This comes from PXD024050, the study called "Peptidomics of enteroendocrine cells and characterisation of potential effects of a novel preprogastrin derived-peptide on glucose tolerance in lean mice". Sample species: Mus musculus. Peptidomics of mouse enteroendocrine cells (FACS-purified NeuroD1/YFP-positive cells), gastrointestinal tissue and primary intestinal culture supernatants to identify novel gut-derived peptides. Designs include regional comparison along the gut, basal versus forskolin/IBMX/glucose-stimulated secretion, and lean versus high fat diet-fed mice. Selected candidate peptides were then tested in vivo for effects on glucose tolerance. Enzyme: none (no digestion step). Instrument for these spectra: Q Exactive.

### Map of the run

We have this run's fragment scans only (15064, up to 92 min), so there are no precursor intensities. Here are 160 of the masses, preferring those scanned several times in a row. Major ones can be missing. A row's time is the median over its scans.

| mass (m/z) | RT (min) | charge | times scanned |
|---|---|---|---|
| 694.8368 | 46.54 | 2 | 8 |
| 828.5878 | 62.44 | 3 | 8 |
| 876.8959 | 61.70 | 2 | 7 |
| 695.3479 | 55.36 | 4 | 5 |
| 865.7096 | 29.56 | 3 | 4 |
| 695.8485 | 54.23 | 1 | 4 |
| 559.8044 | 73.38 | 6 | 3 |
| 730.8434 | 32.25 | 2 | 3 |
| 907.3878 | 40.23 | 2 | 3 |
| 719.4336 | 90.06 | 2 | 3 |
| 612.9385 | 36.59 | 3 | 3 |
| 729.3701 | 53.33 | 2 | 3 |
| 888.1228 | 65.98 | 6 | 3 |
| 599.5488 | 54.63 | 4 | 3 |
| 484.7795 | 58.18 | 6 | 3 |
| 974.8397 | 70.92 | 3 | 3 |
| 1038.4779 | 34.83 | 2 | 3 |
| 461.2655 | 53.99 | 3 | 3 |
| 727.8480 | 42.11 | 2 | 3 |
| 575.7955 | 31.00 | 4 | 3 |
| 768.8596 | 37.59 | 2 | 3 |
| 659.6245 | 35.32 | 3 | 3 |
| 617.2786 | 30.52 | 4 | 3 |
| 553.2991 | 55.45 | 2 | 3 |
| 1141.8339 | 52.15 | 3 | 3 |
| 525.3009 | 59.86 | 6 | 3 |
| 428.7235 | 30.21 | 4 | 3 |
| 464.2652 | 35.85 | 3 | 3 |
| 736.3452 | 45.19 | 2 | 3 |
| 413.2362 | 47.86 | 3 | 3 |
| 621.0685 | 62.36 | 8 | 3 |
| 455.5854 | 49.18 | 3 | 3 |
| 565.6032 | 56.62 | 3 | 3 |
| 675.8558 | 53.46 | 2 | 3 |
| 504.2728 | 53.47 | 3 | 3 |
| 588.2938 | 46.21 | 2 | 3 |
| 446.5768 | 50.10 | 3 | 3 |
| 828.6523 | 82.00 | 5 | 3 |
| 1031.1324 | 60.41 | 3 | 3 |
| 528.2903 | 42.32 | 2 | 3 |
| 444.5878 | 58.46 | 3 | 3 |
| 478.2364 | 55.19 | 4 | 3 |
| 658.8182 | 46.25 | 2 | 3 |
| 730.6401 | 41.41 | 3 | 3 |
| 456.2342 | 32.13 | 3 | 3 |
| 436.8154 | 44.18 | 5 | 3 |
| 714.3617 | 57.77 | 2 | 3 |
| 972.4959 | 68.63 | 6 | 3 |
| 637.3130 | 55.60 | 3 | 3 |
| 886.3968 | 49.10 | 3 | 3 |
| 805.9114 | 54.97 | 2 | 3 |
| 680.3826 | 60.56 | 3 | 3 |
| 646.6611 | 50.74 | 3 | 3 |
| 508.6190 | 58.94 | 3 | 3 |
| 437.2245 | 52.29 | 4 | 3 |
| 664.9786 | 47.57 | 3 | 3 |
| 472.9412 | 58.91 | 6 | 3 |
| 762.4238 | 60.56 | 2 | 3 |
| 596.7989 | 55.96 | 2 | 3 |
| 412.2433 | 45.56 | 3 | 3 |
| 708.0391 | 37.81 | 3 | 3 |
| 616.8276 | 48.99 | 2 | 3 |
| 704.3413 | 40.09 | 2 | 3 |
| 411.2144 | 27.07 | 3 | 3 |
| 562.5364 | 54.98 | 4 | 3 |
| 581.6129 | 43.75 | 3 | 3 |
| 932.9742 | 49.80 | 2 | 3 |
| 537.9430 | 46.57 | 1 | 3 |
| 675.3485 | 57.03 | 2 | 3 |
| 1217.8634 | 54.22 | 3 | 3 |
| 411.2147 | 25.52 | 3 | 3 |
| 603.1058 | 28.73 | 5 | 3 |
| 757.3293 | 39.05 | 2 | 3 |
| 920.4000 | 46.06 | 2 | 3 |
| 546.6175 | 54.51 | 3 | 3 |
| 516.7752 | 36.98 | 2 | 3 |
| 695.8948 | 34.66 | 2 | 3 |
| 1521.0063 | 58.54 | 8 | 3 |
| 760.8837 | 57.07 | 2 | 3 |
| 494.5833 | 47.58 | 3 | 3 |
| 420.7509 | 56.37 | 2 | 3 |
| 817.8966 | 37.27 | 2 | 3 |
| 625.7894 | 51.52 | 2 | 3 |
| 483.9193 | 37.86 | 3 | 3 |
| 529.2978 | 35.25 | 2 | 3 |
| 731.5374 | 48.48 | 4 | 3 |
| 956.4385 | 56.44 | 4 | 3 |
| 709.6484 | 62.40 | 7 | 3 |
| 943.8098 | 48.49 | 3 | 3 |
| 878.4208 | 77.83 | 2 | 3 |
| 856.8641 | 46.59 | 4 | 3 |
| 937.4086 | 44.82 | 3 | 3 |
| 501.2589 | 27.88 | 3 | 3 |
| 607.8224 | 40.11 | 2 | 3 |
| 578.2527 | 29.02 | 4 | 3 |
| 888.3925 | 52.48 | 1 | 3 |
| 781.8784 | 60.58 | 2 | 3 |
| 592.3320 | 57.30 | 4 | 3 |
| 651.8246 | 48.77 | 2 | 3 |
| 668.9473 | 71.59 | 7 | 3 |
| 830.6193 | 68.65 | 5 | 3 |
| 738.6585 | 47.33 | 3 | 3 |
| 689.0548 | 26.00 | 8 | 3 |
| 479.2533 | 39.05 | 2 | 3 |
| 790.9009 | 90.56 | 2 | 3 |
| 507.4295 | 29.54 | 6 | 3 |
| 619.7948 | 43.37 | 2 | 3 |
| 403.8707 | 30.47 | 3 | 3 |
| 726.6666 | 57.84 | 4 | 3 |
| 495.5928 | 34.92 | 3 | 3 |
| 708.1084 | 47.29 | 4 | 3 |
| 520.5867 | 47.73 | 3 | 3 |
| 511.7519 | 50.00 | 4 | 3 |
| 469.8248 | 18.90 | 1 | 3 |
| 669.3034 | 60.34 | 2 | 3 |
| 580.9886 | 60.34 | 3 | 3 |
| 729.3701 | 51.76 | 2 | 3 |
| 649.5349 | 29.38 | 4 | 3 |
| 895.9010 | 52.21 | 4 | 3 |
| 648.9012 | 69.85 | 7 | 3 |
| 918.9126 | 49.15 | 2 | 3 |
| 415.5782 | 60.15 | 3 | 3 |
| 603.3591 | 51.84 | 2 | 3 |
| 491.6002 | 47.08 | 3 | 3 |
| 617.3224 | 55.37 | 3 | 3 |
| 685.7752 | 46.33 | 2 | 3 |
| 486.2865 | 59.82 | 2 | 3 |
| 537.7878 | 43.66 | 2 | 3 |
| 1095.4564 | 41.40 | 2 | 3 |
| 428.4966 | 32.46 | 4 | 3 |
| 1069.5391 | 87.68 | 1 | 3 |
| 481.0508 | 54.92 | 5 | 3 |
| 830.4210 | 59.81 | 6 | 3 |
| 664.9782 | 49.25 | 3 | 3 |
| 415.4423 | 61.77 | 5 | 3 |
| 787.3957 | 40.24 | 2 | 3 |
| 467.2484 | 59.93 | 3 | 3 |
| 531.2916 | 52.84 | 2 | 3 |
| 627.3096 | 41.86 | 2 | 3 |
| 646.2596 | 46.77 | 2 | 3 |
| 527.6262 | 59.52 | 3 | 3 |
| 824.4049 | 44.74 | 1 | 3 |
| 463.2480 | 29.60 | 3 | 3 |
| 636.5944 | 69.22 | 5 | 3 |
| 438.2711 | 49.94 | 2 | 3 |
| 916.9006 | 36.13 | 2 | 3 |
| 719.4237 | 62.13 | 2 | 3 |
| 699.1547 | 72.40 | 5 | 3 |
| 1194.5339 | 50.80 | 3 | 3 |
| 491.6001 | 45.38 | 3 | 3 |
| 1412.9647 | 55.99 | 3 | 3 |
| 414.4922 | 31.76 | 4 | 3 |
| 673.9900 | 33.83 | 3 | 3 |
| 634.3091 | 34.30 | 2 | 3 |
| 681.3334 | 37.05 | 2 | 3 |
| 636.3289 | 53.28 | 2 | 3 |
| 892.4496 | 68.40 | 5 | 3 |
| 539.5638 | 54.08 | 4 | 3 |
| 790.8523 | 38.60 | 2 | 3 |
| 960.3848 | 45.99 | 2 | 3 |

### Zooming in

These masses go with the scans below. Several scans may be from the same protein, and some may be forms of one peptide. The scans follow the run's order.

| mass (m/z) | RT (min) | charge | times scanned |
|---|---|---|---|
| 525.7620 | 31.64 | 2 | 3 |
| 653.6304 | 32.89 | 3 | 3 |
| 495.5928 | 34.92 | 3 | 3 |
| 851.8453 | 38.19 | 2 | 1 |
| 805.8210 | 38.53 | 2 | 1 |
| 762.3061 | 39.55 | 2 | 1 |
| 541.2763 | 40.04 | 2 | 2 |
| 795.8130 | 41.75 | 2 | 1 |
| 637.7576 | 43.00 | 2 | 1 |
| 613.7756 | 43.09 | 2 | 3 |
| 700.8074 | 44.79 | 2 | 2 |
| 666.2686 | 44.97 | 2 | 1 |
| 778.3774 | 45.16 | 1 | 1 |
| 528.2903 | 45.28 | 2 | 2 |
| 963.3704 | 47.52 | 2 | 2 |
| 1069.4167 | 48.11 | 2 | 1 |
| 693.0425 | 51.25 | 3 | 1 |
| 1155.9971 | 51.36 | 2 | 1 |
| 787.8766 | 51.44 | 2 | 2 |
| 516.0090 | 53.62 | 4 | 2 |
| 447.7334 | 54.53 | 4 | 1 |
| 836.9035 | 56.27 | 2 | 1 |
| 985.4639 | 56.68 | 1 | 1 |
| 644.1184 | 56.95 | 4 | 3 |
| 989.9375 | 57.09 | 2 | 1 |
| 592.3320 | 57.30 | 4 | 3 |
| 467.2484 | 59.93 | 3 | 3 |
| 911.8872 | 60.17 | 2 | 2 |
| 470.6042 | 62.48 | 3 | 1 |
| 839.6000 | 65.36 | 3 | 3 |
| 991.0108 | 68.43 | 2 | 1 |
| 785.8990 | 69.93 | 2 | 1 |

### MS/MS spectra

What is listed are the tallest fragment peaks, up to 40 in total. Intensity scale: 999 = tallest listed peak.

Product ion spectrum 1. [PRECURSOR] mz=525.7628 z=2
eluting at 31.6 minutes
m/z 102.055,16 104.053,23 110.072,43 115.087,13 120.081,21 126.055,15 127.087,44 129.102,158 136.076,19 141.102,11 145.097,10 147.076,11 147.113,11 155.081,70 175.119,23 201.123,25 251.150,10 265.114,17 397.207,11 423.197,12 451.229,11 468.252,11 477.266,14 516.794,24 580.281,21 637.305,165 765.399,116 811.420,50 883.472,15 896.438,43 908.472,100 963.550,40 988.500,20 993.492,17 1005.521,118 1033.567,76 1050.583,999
Call: GPMKGGSFGGR
Conf.: 0.99
Protein: Heterogeneous nuclear ribonucleoprotein A3 (Hnrnpa3, Q8BG05)
Assignments: 175.119 (y1); 580.281 (y6); 637.305 (y7); 765.399 (y8); 896.438 (y9); 993.492 (y10); 155.081 (b2); 127.087 (a2); 104.053 (imm(M)); 120.081 (imm(F))

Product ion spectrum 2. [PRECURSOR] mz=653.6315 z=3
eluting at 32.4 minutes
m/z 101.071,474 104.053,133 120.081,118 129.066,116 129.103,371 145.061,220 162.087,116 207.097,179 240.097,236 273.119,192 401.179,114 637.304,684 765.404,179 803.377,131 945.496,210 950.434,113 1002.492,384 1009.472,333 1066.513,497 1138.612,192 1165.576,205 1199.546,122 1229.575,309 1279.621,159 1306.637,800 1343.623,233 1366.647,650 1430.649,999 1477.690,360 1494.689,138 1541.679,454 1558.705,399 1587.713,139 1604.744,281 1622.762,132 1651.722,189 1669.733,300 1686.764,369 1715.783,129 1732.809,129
Call: SGQQQSNYGPM[+15.9949]KGGSFGGR
Conf.: 0.98
Protein: Heterogeneous nuclear ribonucleoprotein A3 (Hnrnpa3, Q8BG05)
Assignments: 637.304 (y7); 765.404 (y8); 1066.513 (y11); 1229.575 (y12); 1343.623 (y13); 1430.649 (y14); 1558.705 (y15); 1686.764 (y16); 145.061 (b2); 273.119 (b3); 401.179 (b4); 945.496 (y10-CH4SO); 1165.576 (y12-CH4SO); 1279.621 (y13-CH4SO); 1366.647 (y14-CH4SO); 1541.679 (y15-NH3); 1622.762 (y16-CH4SO); 1669.733 (y16-NH3); 101.071 (imm(Q)); 104.053 (imm(M)); 120.081 (imm(F))

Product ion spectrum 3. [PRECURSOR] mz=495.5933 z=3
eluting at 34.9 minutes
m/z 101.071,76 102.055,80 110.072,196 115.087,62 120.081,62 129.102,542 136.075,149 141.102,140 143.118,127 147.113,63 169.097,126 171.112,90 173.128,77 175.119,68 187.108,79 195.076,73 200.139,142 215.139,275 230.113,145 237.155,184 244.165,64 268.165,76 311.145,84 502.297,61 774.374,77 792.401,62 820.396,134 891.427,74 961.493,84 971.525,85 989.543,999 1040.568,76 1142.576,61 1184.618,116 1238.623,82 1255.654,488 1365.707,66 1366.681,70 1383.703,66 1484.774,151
Call: TQAGSHMAAKGKANL
Conf.: 0.90
Protein: Catalase (Cat, P24270)
Assignments: 502.297 (y5); 1040.568 (y10); 1184.618 (y12); 1255.654 (y13); 1383.703 (y14); 230.113 (b2); 1238.623 (y13-NH3); 1365.707 (y14-H2O); 1366.681 (y14-NH3); 101.071 (imm(Q)); 110.072 (imm(H))

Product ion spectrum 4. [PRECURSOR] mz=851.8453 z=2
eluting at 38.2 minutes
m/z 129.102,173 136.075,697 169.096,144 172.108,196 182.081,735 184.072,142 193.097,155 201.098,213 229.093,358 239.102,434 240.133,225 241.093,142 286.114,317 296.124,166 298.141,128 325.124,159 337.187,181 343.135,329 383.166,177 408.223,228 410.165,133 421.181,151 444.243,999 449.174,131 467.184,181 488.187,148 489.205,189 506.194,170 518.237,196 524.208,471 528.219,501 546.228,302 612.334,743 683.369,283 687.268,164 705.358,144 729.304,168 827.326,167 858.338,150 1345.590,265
Call: GGGGPGYGNQGGGYGGGGGGY
Conf.: 0.99
Protein: Heterogeneous nuclear ribonucleoprotein A3 (Hnrnpa3, Q8BG05)
Assignments: 182.081 (y1); 239.102 (y2); 296.124 (y3); 410.165 (y5); 467.184 (y6); 524.208 (y7); 687.268 (y8); 858.338 (y11); 229.093 (b4); 383.166 (b6); 546.228 (b7); 528.219 (b7-H2O); 201.098 (a4); 518.237 (a7); 489.205 (int(PGYGN)); 136.075 (imm(Y))

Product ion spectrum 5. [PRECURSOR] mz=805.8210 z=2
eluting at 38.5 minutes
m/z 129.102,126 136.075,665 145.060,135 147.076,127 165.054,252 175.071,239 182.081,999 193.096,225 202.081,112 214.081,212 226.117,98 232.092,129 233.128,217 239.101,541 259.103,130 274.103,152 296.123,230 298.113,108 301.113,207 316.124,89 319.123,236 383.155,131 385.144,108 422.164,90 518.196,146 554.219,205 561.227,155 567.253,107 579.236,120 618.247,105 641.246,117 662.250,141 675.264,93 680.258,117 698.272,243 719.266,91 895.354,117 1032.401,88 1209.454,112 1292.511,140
Call: SSGSPYGGGYGSGGGSGGY
Conf.: 0.99
Protein: Heterogeneous nuclear ribonucleoprotein A3 (Hnrnpa3, Q8BG05)
Assignments: 182.081 (y1); 239.101 (y2); 296.123 (y3); 383.155 (y4); 554.219 (y7); 641.246 (y8); 698.272 (y9); 1032.401 (y13); 1292.511 (y15); 175.071 (b2); 232.092 (b3); 319.123 (b4); 579.236 (b6); 422.164 (y5-H2O); 680.258 (y9-H2O); 214.081 (b3-H2O); 301.113 (b4-H2O); 561.227 (b6-H2O); 618.247 (b7-H2O); 675.264 (b8-H2O); 895.354 (b10-H2O); 147.076 (a2); 145.060 (int(SG)); 202.081 (int(GSG)); 259.103 (int(GSGG)); 136.075 (imm(Y))

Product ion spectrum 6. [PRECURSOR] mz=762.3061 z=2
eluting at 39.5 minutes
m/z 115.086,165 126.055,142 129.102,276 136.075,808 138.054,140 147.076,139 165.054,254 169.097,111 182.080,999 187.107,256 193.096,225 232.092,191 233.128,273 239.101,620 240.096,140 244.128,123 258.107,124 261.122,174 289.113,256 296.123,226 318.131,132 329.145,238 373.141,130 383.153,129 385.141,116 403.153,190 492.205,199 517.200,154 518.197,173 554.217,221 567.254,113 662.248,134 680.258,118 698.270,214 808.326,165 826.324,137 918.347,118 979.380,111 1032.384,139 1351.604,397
Compared with scan 5, the neutral mass is about 87.03 Da lighter. Recurring here: that scan's y1, y2, y3, y4, y7, y9 and y13. Moved by the same mass: scan 5's b4 to 232.092 (b3 here), b6 to 492.205 (b5 here).
Call: SGSPYGGGYGSGGGSGGY
Conf.: 0.99
Protein: Heterogeneous nuclear ribonucleoprotein A3 (Hnrnpa3, Q8BG05)
Assignments: 182.080 (y1); 239.101 (y2); 296.123 (y3); 383.153 (y4); 554.217 (y7); 698.270 (y9); 918.347 (y11); 1032.384 (y13); 232.092 (b3); 329.145 (b4); 492.205 (b5); 826.324 (b9); 680.258 (y9-H2O); 808.326 (b9-H2O); 233.128 (int(PY-CO)); 261.122 (int(PY)); 136.075 (imm(Y))

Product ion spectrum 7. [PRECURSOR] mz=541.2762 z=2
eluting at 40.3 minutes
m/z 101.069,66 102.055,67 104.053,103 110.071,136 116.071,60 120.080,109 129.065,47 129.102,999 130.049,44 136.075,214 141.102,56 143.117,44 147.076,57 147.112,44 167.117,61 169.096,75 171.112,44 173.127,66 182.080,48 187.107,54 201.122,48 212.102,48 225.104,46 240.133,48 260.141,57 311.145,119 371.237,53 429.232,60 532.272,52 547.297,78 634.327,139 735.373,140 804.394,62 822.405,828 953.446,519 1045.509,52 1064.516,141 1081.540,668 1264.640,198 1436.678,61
Call: KMSTSGPRAF
Conf.: 0.99
Protein: Keratin, type II cytoskeletal 8 (Krt8, P11679) (or a close relative)
Assignments: 547.297 (y5); 634.327 (y6); 735.373 (y7); 822.405 (y8); 953.446 (y9); 260.141 (b2); 804.394 (y8-H2O); 532.272 (prec-H2O++); 1081.540 (prec); 104.053 (imm(M)); 120.080 (imm(F))

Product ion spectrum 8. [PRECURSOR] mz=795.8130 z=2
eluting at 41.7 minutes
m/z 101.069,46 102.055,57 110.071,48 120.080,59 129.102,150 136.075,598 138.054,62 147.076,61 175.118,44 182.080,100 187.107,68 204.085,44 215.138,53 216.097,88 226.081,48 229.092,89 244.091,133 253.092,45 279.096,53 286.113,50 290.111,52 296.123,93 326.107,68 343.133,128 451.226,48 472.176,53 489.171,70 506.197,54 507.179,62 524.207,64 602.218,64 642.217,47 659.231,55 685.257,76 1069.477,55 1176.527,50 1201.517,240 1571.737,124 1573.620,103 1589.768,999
Call: NEGGNFGGGNYGGGGNY
Conf.: 0.90
Protein: Heterogeneous nuclear ribonucleoprotein A3 (Hnrnpa3, Q8BG05)
Assignments: 182.080 (y1); 296.123 (y2); 524.207 (y6); 244.091 (b2); 472.176 (b5); 279.096 (y2-NH3); 507.179 (y6-NH3); 226.081 (b2-H2O); 602.218 (b6-NH3); 216.097 (a2); 229.092 (int(GGN)); 286.113 (int(GGGN)); 102.055 (imm(E)); 120.080 (imm(F)); 136.075 (imm(Y))

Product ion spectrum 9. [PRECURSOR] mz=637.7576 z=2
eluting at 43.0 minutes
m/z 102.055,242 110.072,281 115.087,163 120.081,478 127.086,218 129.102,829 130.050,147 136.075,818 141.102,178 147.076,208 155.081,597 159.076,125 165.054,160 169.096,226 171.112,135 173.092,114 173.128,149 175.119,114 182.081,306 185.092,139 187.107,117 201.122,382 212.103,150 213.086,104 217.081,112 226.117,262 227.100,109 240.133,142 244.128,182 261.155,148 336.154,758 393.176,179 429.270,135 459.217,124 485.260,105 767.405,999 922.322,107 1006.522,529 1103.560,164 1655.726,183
Call: FGGDGGNYGGGPGY
Conf.: 0.60
Other candidates: anything else 0.40
Protein: Heterogeneous nuclear ribonucleoprotein A3 (Hnrnpa3, Q8BG05), if the peptide is right
Assignments: 182.081 (y1); 336.154 (y3); 393.176 (y4); 922.322 (b11-NH3); 212.103 (int(GGP)); 120.081 (imm(F)); 136.075 (imm(Y))

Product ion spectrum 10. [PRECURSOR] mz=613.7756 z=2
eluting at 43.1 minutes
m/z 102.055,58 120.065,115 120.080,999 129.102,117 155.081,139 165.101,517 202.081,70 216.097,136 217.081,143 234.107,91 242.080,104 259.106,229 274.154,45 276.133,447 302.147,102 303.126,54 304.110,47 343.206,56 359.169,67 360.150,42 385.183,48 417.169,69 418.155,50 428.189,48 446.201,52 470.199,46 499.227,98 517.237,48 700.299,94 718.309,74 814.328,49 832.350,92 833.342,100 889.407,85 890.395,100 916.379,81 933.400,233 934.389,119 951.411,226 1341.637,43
Call: FQPGFGSAGGSNT
Conf.: 0.90
Protein: Keratin, type II cytoskeletal 8 (Krt8, P11679) (or a close relative)
Assignments: 120.065 (y1); 234.107 (y2); 951.411 (y11); 276.133 (b2); 102.055 (y1-H2O); 216.097 (y2-H2O); 217.081 (y2-NH3); 303.126 (y3-H2O); 304.110 (y3-NH3); 360.150 (y4-H2O); 417.169 (y5-H2O); 418.155 (y5-NH3); 933.400 (y11-H2O); 934.389 (y11-NH3); 259.106 (b2-NH3); 832.350 (b9-NH3); 155.081 (int(PG)); 202.081 (int(SN)); 302.147 (int(PGF)); 359.169 (int(PGFG)); 446.201 (int(PGFGS)); 517.237 (int(PGFGSA)); 120.080 (imm(F))

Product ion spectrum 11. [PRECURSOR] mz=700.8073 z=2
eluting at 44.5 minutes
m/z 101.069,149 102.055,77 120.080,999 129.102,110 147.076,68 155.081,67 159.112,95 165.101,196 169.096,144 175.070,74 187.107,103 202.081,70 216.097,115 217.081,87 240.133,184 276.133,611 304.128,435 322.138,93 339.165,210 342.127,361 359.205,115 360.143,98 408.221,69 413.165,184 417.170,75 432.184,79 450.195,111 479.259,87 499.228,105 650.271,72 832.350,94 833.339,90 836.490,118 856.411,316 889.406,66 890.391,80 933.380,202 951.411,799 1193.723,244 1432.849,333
Call: SSFQPGFGSAGGSNT
Conf.: 0.90
Protein: Keratin, type II cytoskeletal 8 (Krt8, P11679) (or a close relative)
Assignments: 650.271 (y8); 951.411 (y11); 175.070 (b2); 322.138 (b3); 450.195 (b4); 102.055 (y1-H2O); 216.097 (y2-H2O); 217.081 (y2-NH3); 417.170 (y5-H2O); 304.128 (b3-H2O); 432.184 (b4-H2O); 147.076 (a2); 155.081 (int(PG)); 202.081 (int(SN)); 276.133 (int(FQ)); 120.080 (imm(F))

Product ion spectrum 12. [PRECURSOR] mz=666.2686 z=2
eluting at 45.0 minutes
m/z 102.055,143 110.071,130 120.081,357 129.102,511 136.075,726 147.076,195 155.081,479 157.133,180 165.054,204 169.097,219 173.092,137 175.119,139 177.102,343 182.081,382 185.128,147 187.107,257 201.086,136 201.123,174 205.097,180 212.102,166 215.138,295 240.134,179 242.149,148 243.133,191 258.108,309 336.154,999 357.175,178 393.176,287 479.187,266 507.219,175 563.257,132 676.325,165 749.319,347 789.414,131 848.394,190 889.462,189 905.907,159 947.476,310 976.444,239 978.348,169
Call: GFGGDGGNYGGGPGY
Conf.: 0.90
Protein: Heterogeneous nuclear ribonucleoprotein A3 (Hnrnpa3, Q8BG05)
Assignments: 182.081 (y1); 336.154 (y3); 393.176 (y4); 507.219 (y6); 205.097 (b2); 177.102 (a2); 212.102 (int(GGP)); 120.081 (imm(F)); 136.075 (imm(Y))

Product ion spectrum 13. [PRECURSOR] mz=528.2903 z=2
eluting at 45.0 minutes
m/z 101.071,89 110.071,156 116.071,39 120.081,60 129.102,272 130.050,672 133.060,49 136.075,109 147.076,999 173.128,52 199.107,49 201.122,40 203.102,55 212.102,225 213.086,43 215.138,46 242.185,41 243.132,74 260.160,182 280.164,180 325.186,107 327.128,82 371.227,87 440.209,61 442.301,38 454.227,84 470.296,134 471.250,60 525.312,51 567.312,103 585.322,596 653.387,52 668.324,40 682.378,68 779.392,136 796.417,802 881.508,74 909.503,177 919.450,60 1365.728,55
Call: KLEVDPNIQ
Conf.: 0.99
Protein: Keratin, type II cytoskeletal 8 (Krt8, P11679) (or a close relative)
Assignments: 147.076 (y1); 260.160 (y2); 471.250 (y4); 242.185 (b2); 371.227 (b3); 470.296 (b4); 585.322 (b5); 682.378 (b6); 796.417 (b7); 909.503 (b8); 130.050 (y1-NH3); 243.132 (y2-NH3); 454.227 (y4-NH3); 668.324 (y6-NH3); 567.312 (b5-H2O); 779.392 (b7-NH3); 442.301 (a4); 881.508 (a8); 212.102 (int(PN)); 213.086 (int(DP)); 325.186 (int(PNI)); 327.128 (int(DPN)); 440.209 (int(DPNI)); 101.071 (imm(Q))

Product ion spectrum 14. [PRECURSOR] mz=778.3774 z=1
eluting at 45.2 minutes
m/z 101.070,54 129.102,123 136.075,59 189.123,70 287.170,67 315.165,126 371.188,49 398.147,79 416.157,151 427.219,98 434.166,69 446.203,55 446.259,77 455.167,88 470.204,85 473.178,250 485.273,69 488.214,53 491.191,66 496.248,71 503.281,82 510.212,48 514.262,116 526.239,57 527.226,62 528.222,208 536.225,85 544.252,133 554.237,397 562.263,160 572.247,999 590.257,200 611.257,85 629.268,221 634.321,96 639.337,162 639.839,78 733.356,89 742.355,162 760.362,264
Call: GSMGTGVGL
Conf.: 0.99
Protein: Keratin, type II cytoskeletal 8 (Krt8, P11679) (or a close relative)
Assignments: 189.123 (y2); 446.259 (y5); 503.281 (y6); 634.321 (y7); 434.166 (b5); 491.191 (b6); 590.257 (b7); 485.273 (y6-H2O); 416.157 (b5-H2O); 473.178 (b6-H2O); 572.247 (b7-H2O); 629.268 (b8-H2O); 562.263 (a7); 760.362 (prec-H2O); 315.165 (int(GTGV))

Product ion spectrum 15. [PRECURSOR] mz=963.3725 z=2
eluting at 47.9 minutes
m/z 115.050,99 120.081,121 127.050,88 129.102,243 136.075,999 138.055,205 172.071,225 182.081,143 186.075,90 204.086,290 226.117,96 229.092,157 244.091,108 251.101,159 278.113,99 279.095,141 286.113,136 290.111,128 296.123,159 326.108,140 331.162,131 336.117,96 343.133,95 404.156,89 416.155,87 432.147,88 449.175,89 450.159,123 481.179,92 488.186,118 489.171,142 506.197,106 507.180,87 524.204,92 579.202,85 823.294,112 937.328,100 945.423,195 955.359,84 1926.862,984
Call: GGGGGGYDGYNEGGNFGGGNY
Conf.: 0.90
Protein: Heterogeneous nuclear ribonucleoprotein A3 (Hnrnpa3, Q8BG05)
Assignments: 182.081 (y1); 296.123 (y2); 115.050 (b2); 172.071 (b3); 229.092 (b4); 286.113 (b5); 343.133 (b6); 506.197 (b7); 955.359 (b11); 278.113 (y2-H2O); 279.095 (y2-NH3); 336.117 (y3-NH3); 450.159 (y5-NH3); 488.186 (b7-H2O); 823.294 (b10-H2O); 244.091 (int(NE)); 120.081 (imm(F)); 136.075 (imm(Y))

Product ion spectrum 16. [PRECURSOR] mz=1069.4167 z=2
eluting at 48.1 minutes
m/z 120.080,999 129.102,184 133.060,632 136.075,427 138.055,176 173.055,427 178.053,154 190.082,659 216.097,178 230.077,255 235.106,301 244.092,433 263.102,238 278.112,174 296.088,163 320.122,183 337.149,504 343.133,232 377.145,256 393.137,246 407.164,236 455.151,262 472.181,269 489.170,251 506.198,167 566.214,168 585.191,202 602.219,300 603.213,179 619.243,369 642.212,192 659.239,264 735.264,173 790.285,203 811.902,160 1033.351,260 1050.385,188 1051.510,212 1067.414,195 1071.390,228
Call: NEGGNFGGGNYGGGGNYNDFGN
Conf.: 0.90
Protein: Heterogeneous nuclear ribonucleoprotein A3 (Hnrnpa3, Q8BG05)
Assignments: 133.060 (y1); 190.082 (y2); 337.149 (y3); 566.214 (y5); 244.092 (b2); 472.181 (b5); 619.243 (b6); 1067.414 (b11); 173.055 (y2-NH3); 320.122 (y3-NH3); 455.151 (b5-NH3); 602.219 (b6-NH3); 659.239 (b7-NH3); 1050.385 (b11-NH3); 216.097 (a2); 230.077 (int(ND)); 235.106 (int(DF-CO)); 263.102 (int(DF)); 278.112 (int(NY)); 377.145 (int(NDF)); 393.137 (int(YND)); 120.080 (imm(F)); 136.075 (imm(Y))

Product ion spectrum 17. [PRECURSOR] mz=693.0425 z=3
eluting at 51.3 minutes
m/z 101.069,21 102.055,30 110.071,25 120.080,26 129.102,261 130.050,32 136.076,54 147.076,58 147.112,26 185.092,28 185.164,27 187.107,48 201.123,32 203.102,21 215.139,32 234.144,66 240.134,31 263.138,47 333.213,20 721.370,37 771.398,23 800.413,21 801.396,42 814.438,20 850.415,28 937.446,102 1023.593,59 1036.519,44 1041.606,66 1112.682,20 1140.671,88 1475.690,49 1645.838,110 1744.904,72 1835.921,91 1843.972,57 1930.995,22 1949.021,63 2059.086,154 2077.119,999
Call: KIETRDGKLVSESSDVVSK
Conf.: 0.99
Protein: Keratin, type II cytoskeletal 8 (Krt8, P11679) (or a close relative)
Assignments: 147.112 (y1); 234.144 (y2); 333.213 (y3); 721.370 (y7); 850.415 (y8); 937.446 (y9); 1036.519 (y10); 1835.921 (y17); 1949.021 (y18); 1041.606 (b9); 1140.671 (b10); 1645.838 (b15); 1744.904 (b16); 1843.972 (b17); 1930.995 (b18); 129.102 (y1-H2O); 1023.593 (b9-H2O); 1112.682 (a10); 2077.119 (prec); 102.055 (imm(E))

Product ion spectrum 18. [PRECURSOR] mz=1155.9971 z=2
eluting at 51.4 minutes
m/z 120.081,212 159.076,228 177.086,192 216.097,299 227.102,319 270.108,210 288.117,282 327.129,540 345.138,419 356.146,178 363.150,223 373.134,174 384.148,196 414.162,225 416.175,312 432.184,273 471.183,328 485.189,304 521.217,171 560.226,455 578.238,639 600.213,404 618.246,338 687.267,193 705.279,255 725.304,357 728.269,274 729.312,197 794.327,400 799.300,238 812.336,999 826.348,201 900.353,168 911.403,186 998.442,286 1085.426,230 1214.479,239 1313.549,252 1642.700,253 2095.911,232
Call: TGEQPEEEDQAVSVSFGGTEGSA
Conf.: 0.99
Protein: CRS1C-3 (Defa39, Q9D848)
Assignments: 177.086 (y2); 363.150 (y4); 521.217 (y6); 578.238 (y7); 725.304 (y8); 812.336 (y9); 911.403 (y10); 998.442 (y11); 159.076 (b2); 288.117 (b3); 416.175 (b4); 900.353 (b8); 1214.479 (b11); 1313.549 (b12); 216.097 (y3-H2O); 345.138 (y4-H2O); 560.226 (y7-H2O); 794.327 (y9-H2O); 270.108 (b3-H2O); 227.102 (int(PE)); 356.146 (int(PEE)); 373.134 (int(EDQ)); 485.189 (int(PEEE)); 600.213 (int(PEEED)); 728.269 (int(PEEEDQ)); 120.081 (imm(F))

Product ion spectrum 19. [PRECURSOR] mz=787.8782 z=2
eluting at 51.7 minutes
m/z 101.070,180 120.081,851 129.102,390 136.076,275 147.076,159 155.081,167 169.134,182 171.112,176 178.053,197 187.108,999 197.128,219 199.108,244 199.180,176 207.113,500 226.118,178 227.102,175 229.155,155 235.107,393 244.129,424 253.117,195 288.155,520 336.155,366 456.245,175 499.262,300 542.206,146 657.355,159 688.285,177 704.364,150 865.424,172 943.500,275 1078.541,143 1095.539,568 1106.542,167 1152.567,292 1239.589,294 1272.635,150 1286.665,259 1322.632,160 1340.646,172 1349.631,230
Call: SFTSGPGARISSSSFS
Conf.: 0.90
Protein: Keratin, type II cytoskeletal 8 (Krt8, P11679) (or a close relative)
Assignments: 253.117 (y2); 1095.539 (y11); 1152.567 (y12); 1239.589 (y13); 1340.646 (y14); 235.107 (b2); 336.155 (b3); 1322.632 (b14); 207.113 (a2); 226.118 (int(PGA)); 288.155 (int(ISS)); 120.081 (imm(F))

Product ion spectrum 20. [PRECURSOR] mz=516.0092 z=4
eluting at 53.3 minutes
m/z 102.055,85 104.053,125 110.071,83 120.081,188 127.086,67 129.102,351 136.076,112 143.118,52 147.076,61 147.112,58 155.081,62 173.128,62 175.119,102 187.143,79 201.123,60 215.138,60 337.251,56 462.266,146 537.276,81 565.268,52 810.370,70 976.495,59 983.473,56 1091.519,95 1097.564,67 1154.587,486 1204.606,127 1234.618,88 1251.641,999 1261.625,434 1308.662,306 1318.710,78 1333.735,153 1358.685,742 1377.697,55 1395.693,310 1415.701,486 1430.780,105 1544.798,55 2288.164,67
Call: SSRSFTSGPGARISSSSFSR
Conf.: 0.90
Protein: Keratin, type II cytoskeletal 8 (Krt8, P11679) (or a close relative)
Assignments: 175.119 (y1); 1097.564 (y10); 1154.587 (y11); 1251.641 (y12); 1308.662 (y13); 1395.693 (y14); 565.268 (b5); 810.370 (b8); 1234.618 (y12-NH3); 147.076 (a2); 537.276 (a5); 127.086 (int(GP-CO)); 155.081 (int(GP)); 173.128 (int(IS-CO)); 201.123 (int(IS)); 120.081 (imm(F))

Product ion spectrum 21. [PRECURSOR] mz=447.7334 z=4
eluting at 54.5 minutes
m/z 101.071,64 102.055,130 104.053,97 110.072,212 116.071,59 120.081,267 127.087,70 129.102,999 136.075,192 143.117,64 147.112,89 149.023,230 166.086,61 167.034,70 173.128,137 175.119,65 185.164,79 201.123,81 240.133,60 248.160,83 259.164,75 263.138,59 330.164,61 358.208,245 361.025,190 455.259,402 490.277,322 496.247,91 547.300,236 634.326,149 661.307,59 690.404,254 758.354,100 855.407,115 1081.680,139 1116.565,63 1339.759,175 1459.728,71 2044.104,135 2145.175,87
Call: VTQKSYKMSTSGPRAF
Conf.: 0.90
Protein: Keratin, type II cytoskeletal 8 (Krt8, P11679) (or a close relative)
Assignments: 166.086 (y1); 490.277 (y4); 547.300 (y5); 634.326 (y6); 1459.728 (y13); 201.123 (b2); 173.128 (a2); 358.208 (int(TQK)); 101.071 (imm(Q)); 104.053 (imm(M)); 120.081 (imm(F)); 136.075 (imm(Y))

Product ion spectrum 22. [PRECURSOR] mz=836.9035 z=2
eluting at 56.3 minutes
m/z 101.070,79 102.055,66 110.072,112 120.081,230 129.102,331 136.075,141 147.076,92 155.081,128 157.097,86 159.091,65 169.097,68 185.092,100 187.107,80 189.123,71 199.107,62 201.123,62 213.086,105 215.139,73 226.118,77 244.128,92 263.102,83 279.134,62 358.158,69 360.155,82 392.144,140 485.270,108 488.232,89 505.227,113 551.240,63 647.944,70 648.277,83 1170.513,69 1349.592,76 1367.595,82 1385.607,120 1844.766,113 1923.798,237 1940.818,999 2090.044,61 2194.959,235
Call: VGSSSSSFRGSMGTGVGL
Conf.: 0.90
Protein: Keratin, type II cytoskeletal 8 (Krt8, P11679) (or a close relative)
Assignments: 189.123 (y2); 157.097 (b2); 244.128 (b3); 505.227 (b6); 1170.513 (b12); 1385.607 (b15); 485.270 (y6-H2O); 226.118 (b3-H2O); 1367.595 (b15-H2O); 129.102 (a2); 120.081 (imm(F))

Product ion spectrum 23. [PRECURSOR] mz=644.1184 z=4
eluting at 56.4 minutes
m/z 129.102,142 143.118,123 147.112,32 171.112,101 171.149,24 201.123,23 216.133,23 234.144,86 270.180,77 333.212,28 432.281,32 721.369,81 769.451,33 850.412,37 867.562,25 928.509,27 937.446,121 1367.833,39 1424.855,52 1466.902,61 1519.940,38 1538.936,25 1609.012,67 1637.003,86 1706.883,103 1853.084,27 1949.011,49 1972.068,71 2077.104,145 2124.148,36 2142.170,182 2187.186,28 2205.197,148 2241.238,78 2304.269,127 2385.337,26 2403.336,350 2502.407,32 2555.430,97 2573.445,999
Against scan 17, the neutral mass is about 496.34 Da heavier. Shared peaks include that scan's y1, y2, y3, y7, y8, y9 and y18. Shifted by that mass: that scan's b10 to 1637.003 (b15 here), b15 to 2142.170 (b20 here), b16 to 2241.238 (b21 here).
Call: AVVVKKIETRDGKLVSESSDVVSK
Conf.: 0.99
Protein: Keratin, type II cytoskeletal 8 (Krt8, P11679) (or a close relative)
Assignments: 147.112 (y1); 234.144 (y2); 333.212 (y3); 432.281 (y4); 721.369 (y7); 850.412 (y8); 937.446 (y9); 1706.883 (y16); 1949.011 (y18); 2077.104 (y19); 2205.197 (y20); 2304.269 (y21); 2403.336 (y22); 2502.407 (y23); 171.112 (b2); 270.180 (b3); 867.562 (b8); 1424.855 (b13); 1637.003 (b15); 1853.084 (b17); 2142.170 (b20); 2241.238 (b21); 129.102 (y1-H2O); 216.133 (y2-H2O); 2187.186 (y20-H2O); 2385.337 (y22-H2O); 1519.940 (b14-H2O); 2124.148 (b20-H2O); 143.118 (a2); 1609.012 (a15); 2573.445 (prec)

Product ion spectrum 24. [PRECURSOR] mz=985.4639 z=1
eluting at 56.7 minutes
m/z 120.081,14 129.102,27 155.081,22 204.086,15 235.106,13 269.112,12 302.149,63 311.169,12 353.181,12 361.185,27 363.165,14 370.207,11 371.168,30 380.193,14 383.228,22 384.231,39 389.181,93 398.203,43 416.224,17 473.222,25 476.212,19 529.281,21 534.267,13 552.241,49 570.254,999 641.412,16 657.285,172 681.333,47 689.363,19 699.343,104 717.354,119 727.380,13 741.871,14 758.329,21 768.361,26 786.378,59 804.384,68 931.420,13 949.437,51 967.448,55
Call: GGLTSPGFSY
Conf.: 0.99
Protein: Keratin, type II cytoskeletal 8 (Krt8, P11679) (or a close relative)
Assignments: 269.112 (y2); 570.254 (y5); 657.285 (y6); 758.329 (y7); 717.354 (b8); 804.384 (b9); 552.241 (y5-H2O); 398.203 (b5-H2O); 699.343 (b8-H2O); 786.378 (b9-H2O); 689.363 (a8); 967.448 (prec-H2O); 155.081 (int(PG)); 235.106 (int(FS)); 302.149 (int(PGF)); 389.181 (int(SPGF)); 120.081 (imm(F))

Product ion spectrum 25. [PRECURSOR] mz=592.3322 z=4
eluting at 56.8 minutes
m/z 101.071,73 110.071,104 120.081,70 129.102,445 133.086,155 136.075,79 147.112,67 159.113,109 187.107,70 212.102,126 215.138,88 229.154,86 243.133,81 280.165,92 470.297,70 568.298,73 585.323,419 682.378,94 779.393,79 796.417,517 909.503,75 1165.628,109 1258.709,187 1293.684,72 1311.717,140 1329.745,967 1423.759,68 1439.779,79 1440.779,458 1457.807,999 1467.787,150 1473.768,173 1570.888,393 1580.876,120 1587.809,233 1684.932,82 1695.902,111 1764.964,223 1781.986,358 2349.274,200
Compared with scan 13, this peptide measures about 1310.73 Da heavier. Recurring here: scan 13's b4, b5, b6, b7 and b8. Moved by the same mass: that scan's y1 to 1457.807 (y12 here), y2 to 1570.888 (y13 here), y4 to 1781.986 (y15 here).
Call: KLEVDPNIQAVRTQEKEQIK
Conf.: 0.90
Protein: Keratin, type II cytoskeletal 8 (Krt8, P11679) (or a close relative)
Assignments: 147.112 (y1); 1258.709 (y10); 1329.745 (y11); 1457.807 (y12); 1570.888 (y13); 1684.932 (y14); 1781.986 (y15); 470.297 (b4); 585.323 (b5); 682.378 (b6); 796.417 (b7); 909.503 (b8); 129.102 (y1-H2O); 1440.779 (y12-NH3); 1764.964 (y15-NH3); 568.298 (b5-NH3); 779.393 (b7-NH3); 212.102 (int(PN)); 215.138 (int(LE-CO)); 243.133 (int(LE)); 101.071 (imm(Q))

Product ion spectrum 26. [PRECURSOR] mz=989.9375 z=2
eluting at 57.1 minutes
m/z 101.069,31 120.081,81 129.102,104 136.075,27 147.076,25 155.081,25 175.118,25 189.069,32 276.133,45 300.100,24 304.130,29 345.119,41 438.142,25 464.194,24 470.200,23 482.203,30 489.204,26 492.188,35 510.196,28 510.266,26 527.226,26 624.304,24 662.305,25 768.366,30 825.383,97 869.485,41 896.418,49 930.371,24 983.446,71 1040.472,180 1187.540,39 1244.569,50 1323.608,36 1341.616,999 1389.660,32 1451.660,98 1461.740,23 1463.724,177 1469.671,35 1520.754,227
Call: GMSSFQPGFGSAGGSNTFSR
Conf.: 0.99
Protein: Keratin, type II cytoskeletal 8 (Krt8, P11679) (or a close relative)
Assignments: 175.118 (y1); 510.266 (y4); 624.304 (y5); 768.366 (y7); 825.383 (y8); 896.418 (y9); 983.446 (y10); 1040.472 (y11); 1187.540 (y12); 1244.569 (y13); 1341.616 (y14); 1469.671 (y15); 189.069 (b2); 510.196 (b5); 1323.608 (y14-H2O); 662.305 (y14-H2O++); 1451.660 (y15-H2O); 345.119 (b4-H2O); 492.188 (b5-H2O); 482.203 (a5); 155.081 (int(PG)); 276.133 (int(FQ)); 101.069 (imm(Q)); 120.081 (imm(F))

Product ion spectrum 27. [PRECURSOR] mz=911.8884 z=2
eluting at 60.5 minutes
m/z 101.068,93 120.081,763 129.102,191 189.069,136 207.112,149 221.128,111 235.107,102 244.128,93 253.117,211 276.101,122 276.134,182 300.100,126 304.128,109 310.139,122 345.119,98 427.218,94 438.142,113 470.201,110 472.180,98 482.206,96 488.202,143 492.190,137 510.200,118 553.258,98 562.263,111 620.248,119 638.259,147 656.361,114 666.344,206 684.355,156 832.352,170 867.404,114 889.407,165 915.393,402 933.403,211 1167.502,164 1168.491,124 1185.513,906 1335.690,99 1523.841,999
Relative to scan 26, the neutral mass is about 156.10 Da lighter. Shared peaks include scan 26's b2 and b5. Shifted by that mass: scan 26's y14 to 1185.513 (y13 here).
Call: GMSSFQPGFGSAGGSNTFS
Conf.: 0.90
Protein: Keratin, type II cytoskeletal 8 (Krt8, P11679) (or a close relative)
Assignments: 253.117 (y2); 1185.513 (y13); 189.069 (b2); 276.101 (b3); 510.200 (b5); 638.259 (b6); 235.107 (y2-H2O); 1167.502 (y13-H2O); 1168.491 (y13-NH3); 345.119 (b4-H2O); 492.190 (b5-H2O); 620.248 (b6-H2O); 482.206 (a5); 276.134 (int(FQ)); 120.081 (imm(F))

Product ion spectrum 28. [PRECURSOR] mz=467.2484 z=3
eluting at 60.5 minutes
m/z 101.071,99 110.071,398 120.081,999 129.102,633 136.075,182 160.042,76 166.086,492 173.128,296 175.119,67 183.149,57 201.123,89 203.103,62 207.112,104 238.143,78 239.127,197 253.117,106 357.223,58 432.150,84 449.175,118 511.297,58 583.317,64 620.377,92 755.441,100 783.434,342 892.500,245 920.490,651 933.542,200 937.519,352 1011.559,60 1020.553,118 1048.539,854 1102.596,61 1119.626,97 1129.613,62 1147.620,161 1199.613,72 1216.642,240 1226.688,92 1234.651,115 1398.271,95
Call: SLRPESLHQVSF
Conf.: 0.99
Protein: Catalase (Cat, P24270)
Assignments: 166.086 (y1); 253.117 (y2); 1199.613 (y10); 201.123 (b2); 357.223 (b3); 583.317 (b5); 783.434 (b7); 920.490 (b8); 1147.620 (b10); 1234.651 (b11); 1129.613 (b10-H2O); 1216.642 (b11-H2O); 173.128 (a2); 755.441 (a7); 892.500 (a8); 1119.626 (a10); 101.071 (imm(Q)); 110.071 (imm(H)); 120.081 (imm(F))

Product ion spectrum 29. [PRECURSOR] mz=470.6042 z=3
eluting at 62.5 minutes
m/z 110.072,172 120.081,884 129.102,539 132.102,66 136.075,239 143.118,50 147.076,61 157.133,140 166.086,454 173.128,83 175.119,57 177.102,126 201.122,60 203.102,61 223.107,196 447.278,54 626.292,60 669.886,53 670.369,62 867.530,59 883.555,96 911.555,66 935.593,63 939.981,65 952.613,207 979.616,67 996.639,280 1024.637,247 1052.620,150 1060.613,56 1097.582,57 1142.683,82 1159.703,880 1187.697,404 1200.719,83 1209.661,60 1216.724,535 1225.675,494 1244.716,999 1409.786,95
Call: ALKRQGRTLYGF
Conf.: 0.99
Protein: Histone H4 (H4c1, P62806)
Assignments: 166.086 (y1); 223.107 (y2); 1097.582 (y9); 1225.675 (y10); 669.886 (y11++); 911.555 (b8); 1024.637 (b9); 1187.697 (b10); 1244.716 (b11); 447.278 (b8-H2O++); 157.133 (a2); 883.555 (a8); 996.639 (a9); 1159.703 (a10); 1216.724 (a11); 120.081 (imm(F)); 136.075 (imm(Y))

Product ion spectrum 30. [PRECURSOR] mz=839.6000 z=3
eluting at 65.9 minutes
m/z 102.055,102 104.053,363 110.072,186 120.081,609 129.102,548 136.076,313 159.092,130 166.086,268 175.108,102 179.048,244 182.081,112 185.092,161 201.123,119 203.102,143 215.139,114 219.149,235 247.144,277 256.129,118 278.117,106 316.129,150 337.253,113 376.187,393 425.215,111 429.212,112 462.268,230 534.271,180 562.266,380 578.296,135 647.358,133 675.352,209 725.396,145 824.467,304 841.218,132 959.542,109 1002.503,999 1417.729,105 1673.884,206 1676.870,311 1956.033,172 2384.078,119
Call: unidentified

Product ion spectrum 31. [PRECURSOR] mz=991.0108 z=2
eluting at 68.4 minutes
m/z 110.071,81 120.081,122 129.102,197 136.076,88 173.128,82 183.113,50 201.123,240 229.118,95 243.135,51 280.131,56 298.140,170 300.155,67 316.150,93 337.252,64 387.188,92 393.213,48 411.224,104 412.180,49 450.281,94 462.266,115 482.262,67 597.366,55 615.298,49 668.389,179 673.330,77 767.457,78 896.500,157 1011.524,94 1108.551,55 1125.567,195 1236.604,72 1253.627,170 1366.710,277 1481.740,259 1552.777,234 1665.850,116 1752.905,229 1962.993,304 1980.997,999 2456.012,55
Call: EVSLADLQNDEVAFRKF
Conf.: 0.90
Protein: Small ribosomal subunit protein eS1 (Rps3a, P97351)
Assignments: 450.281 (y3); 668.389 (y5); 767.457 (y6); 896.500 (y7); 1011.524 (y8); 1125.567 (y9); 1253.627 (y10); 1366.710 (y11); 1481.740 (y12); 1552.777 (y13); 1665.850 (y14); 1752.905 (y15); 229.118 (b2); 316.150 (b3); 615.298 (b6); 1108.551 (y9-NH3); 1236.604 (y10-NH3); 298.140 (b3-H2O); 411.224 (b4-H2O); 482.262 (b5-H2O); 201.123 (a2); 1980.997 (prec); 300.155 (int(LAD)); 387.188 (int(SLAD)); 120.081 (imm(F))

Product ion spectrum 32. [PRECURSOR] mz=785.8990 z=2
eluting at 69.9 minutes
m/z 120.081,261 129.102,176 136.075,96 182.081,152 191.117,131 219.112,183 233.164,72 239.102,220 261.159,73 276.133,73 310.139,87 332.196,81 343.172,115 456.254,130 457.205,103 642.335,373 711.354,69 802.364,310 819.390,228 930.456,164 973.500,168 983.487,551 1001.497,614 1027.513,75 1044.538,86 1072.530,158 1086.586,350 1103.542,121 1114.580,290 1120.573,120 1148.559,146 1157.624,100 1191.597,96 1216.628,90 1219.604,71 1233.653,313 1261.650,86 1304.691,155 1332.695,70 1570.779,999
Call: [+42.0106]-SGRLWC[+57.0215]KAIFAGY
Conf.: 0.99
Protein: Large ribosomal subunit protein eL33 (Rpl35a, O55142)
Assignments: 182.081 (y1); 239.102 (y2); 310.139 (y3); 457.205 (y4); 343.172 (b3); 456.254 (b4); 642.335 (b5); 802.364 (b6); 930.456 (b7); 1001.497 (b8); 1114.580 (b9); 1261.650 (b10); 1332.695 (b11); 983.487 (b8-H2O); 973.500 (a8); 1086.586 (a9); 1233.653 (a10); 1304.691 (a11); 1570.779 (prec); 191.117 (int(FA-CO)); 219.112 (int(FA)); 233.164 (int(IF-CO)); 261.159 (int(IF)); 276.133 (int(FAG)); 332.196 (int(AIF)); 120.081 (imm(F)); 136.075 (imm(Y))

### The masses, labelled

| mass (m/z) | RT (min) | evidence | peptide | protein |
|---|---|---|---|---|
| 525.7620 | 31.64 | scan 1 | GPMKGGSFGGR | Hnrnpa3 |
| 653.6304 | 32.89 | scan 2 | SGQQQSNYGPM[+15.9949]KGGSFGGR | Hnrnpa3 |
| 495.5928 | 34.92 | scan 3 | TQAGSHMAAKGKANL | Cat |
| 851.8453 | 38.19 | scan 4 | GGGGPGYGNQGGGYGGGGGGY | Hnrnpa3 |
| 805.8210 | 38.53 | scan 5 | SSGSPYGGGYGSGGGSGGY | Hnrnpa3 |
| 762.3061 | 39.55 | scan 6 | SGSPYGGGYGSGGGSGGY | Hnrnpa3 |
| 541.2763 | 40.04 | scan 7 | KMSTSGPRAF | Krt8 (or a close relative) |
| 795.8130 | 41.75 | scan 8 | NEGGNFGGGNYGGGGNY | Hnrnpa3 |
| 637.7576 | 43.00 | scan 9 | FGGDGGNYGGGPGY (uncertain) | Hnrnpa3, if the peptide is right |
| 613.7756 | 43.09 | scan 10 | FQPGFGSAGGSNT | Krt8 (or a close relative) |
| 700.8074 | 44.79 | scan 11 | SSFQPGFGSAGGSNT | Krt8 (or a close relative) |
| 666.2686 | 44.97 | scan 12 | GFGGDGGNYGGGPGY | Hnrnpa3 |
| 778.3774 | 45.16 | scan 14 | GSMGTGVGL | Krt8 (or a close relative) |
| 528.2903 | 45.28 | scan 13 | KLEVDPNIQ | Krt8 (or a close relative) |
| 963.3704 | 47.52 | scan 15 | GGGGGGYDGYNEGGNFGGGNY | Hnrnpa3 |
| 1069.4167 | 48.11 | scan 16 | NEGGNFGGGNYGGGGNYNDFGN | Hnrnpa3 |
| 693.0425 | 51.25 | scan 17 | KIETRDGKLVSESSDVVSK | Krt8 (or a close relative) |
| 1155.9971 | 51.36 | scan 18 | TGEQPEEEDQAVSVSFGGTEGSA | Defa39 |
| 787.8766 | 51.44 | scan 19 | SFTSGPGARISSSSFS | Krt8 (or a close relative) |
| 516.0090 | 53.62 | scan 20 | SSRSFTSGPGARISSSSFSR | Krt8 (or a close relative) |
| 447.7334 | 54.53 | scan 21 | VTQKSYKMSTSGPRAF | Krt8 (or a close relative) |
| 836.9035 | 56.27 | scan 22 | VGSSSSSFRGSMGTGVGL | Krt8 (or a close relative) |
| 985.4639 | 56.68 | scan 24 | GGLTSPGFSY | Krt8 (or a close relative) |
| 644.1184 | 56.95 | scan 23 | AVVVKKIETRDGKLVSESSDVVSK | Krt8 (or a close relative) |
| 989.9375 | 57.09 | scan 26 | GMSSFQPGFGSAGGSNTFSR | Krt8 (or a close relative) |
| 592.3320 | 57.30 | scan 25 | KLEVDPNIQAVRTQEKEQIK | Krt8 (or a close relative) |
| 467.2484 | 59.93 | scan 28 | SLRPESLHQVSF | Cat |
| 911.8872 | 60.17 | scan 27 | GMSSFQPGFGSAGGSNTFS | Krt8 (or a close relative) |
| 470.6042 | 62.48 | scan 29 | ALKRQGRTLYGF | H4c1 |
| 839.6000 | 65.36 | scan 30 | unknown | - |
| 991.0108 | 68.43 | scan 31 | EVSLADLQNDEVAFRKF | Rps3a |
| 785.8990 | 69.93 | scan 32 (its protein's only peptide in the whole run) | [+42.0106]-SGRLWC[+57.0215]KAIFAGY | Rpl35a (rests on one peptide) |

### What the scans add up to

- Scans 1, 2, 4, 5, 6, 8, 12, 15 and 16: 9 peptides of Heterogeneous nuclear ribonucleoprotein A3 (Hnrnpa3, Q8BG05). These scans cover residues 269-283, 290-335 and 337-374 of its 379 residues. Scan 9 may belong here too.
- Scans 3 and 28: 2 peptides of Catalase (Cat, P24270). These scans cover residues 187-198 and 513-527 of its 527 residues.
- Scans 7, 10, 11, 13, 14, 17, 19, 20, 21, 22, 23, 24, 25, 26 and 27: 15 peptides of Keratin, type II cytoskeletal 8 (Krt8, P11679). These scans cover residues 5-58, 83-102, 434-463 and 467-490 of its 490 residues.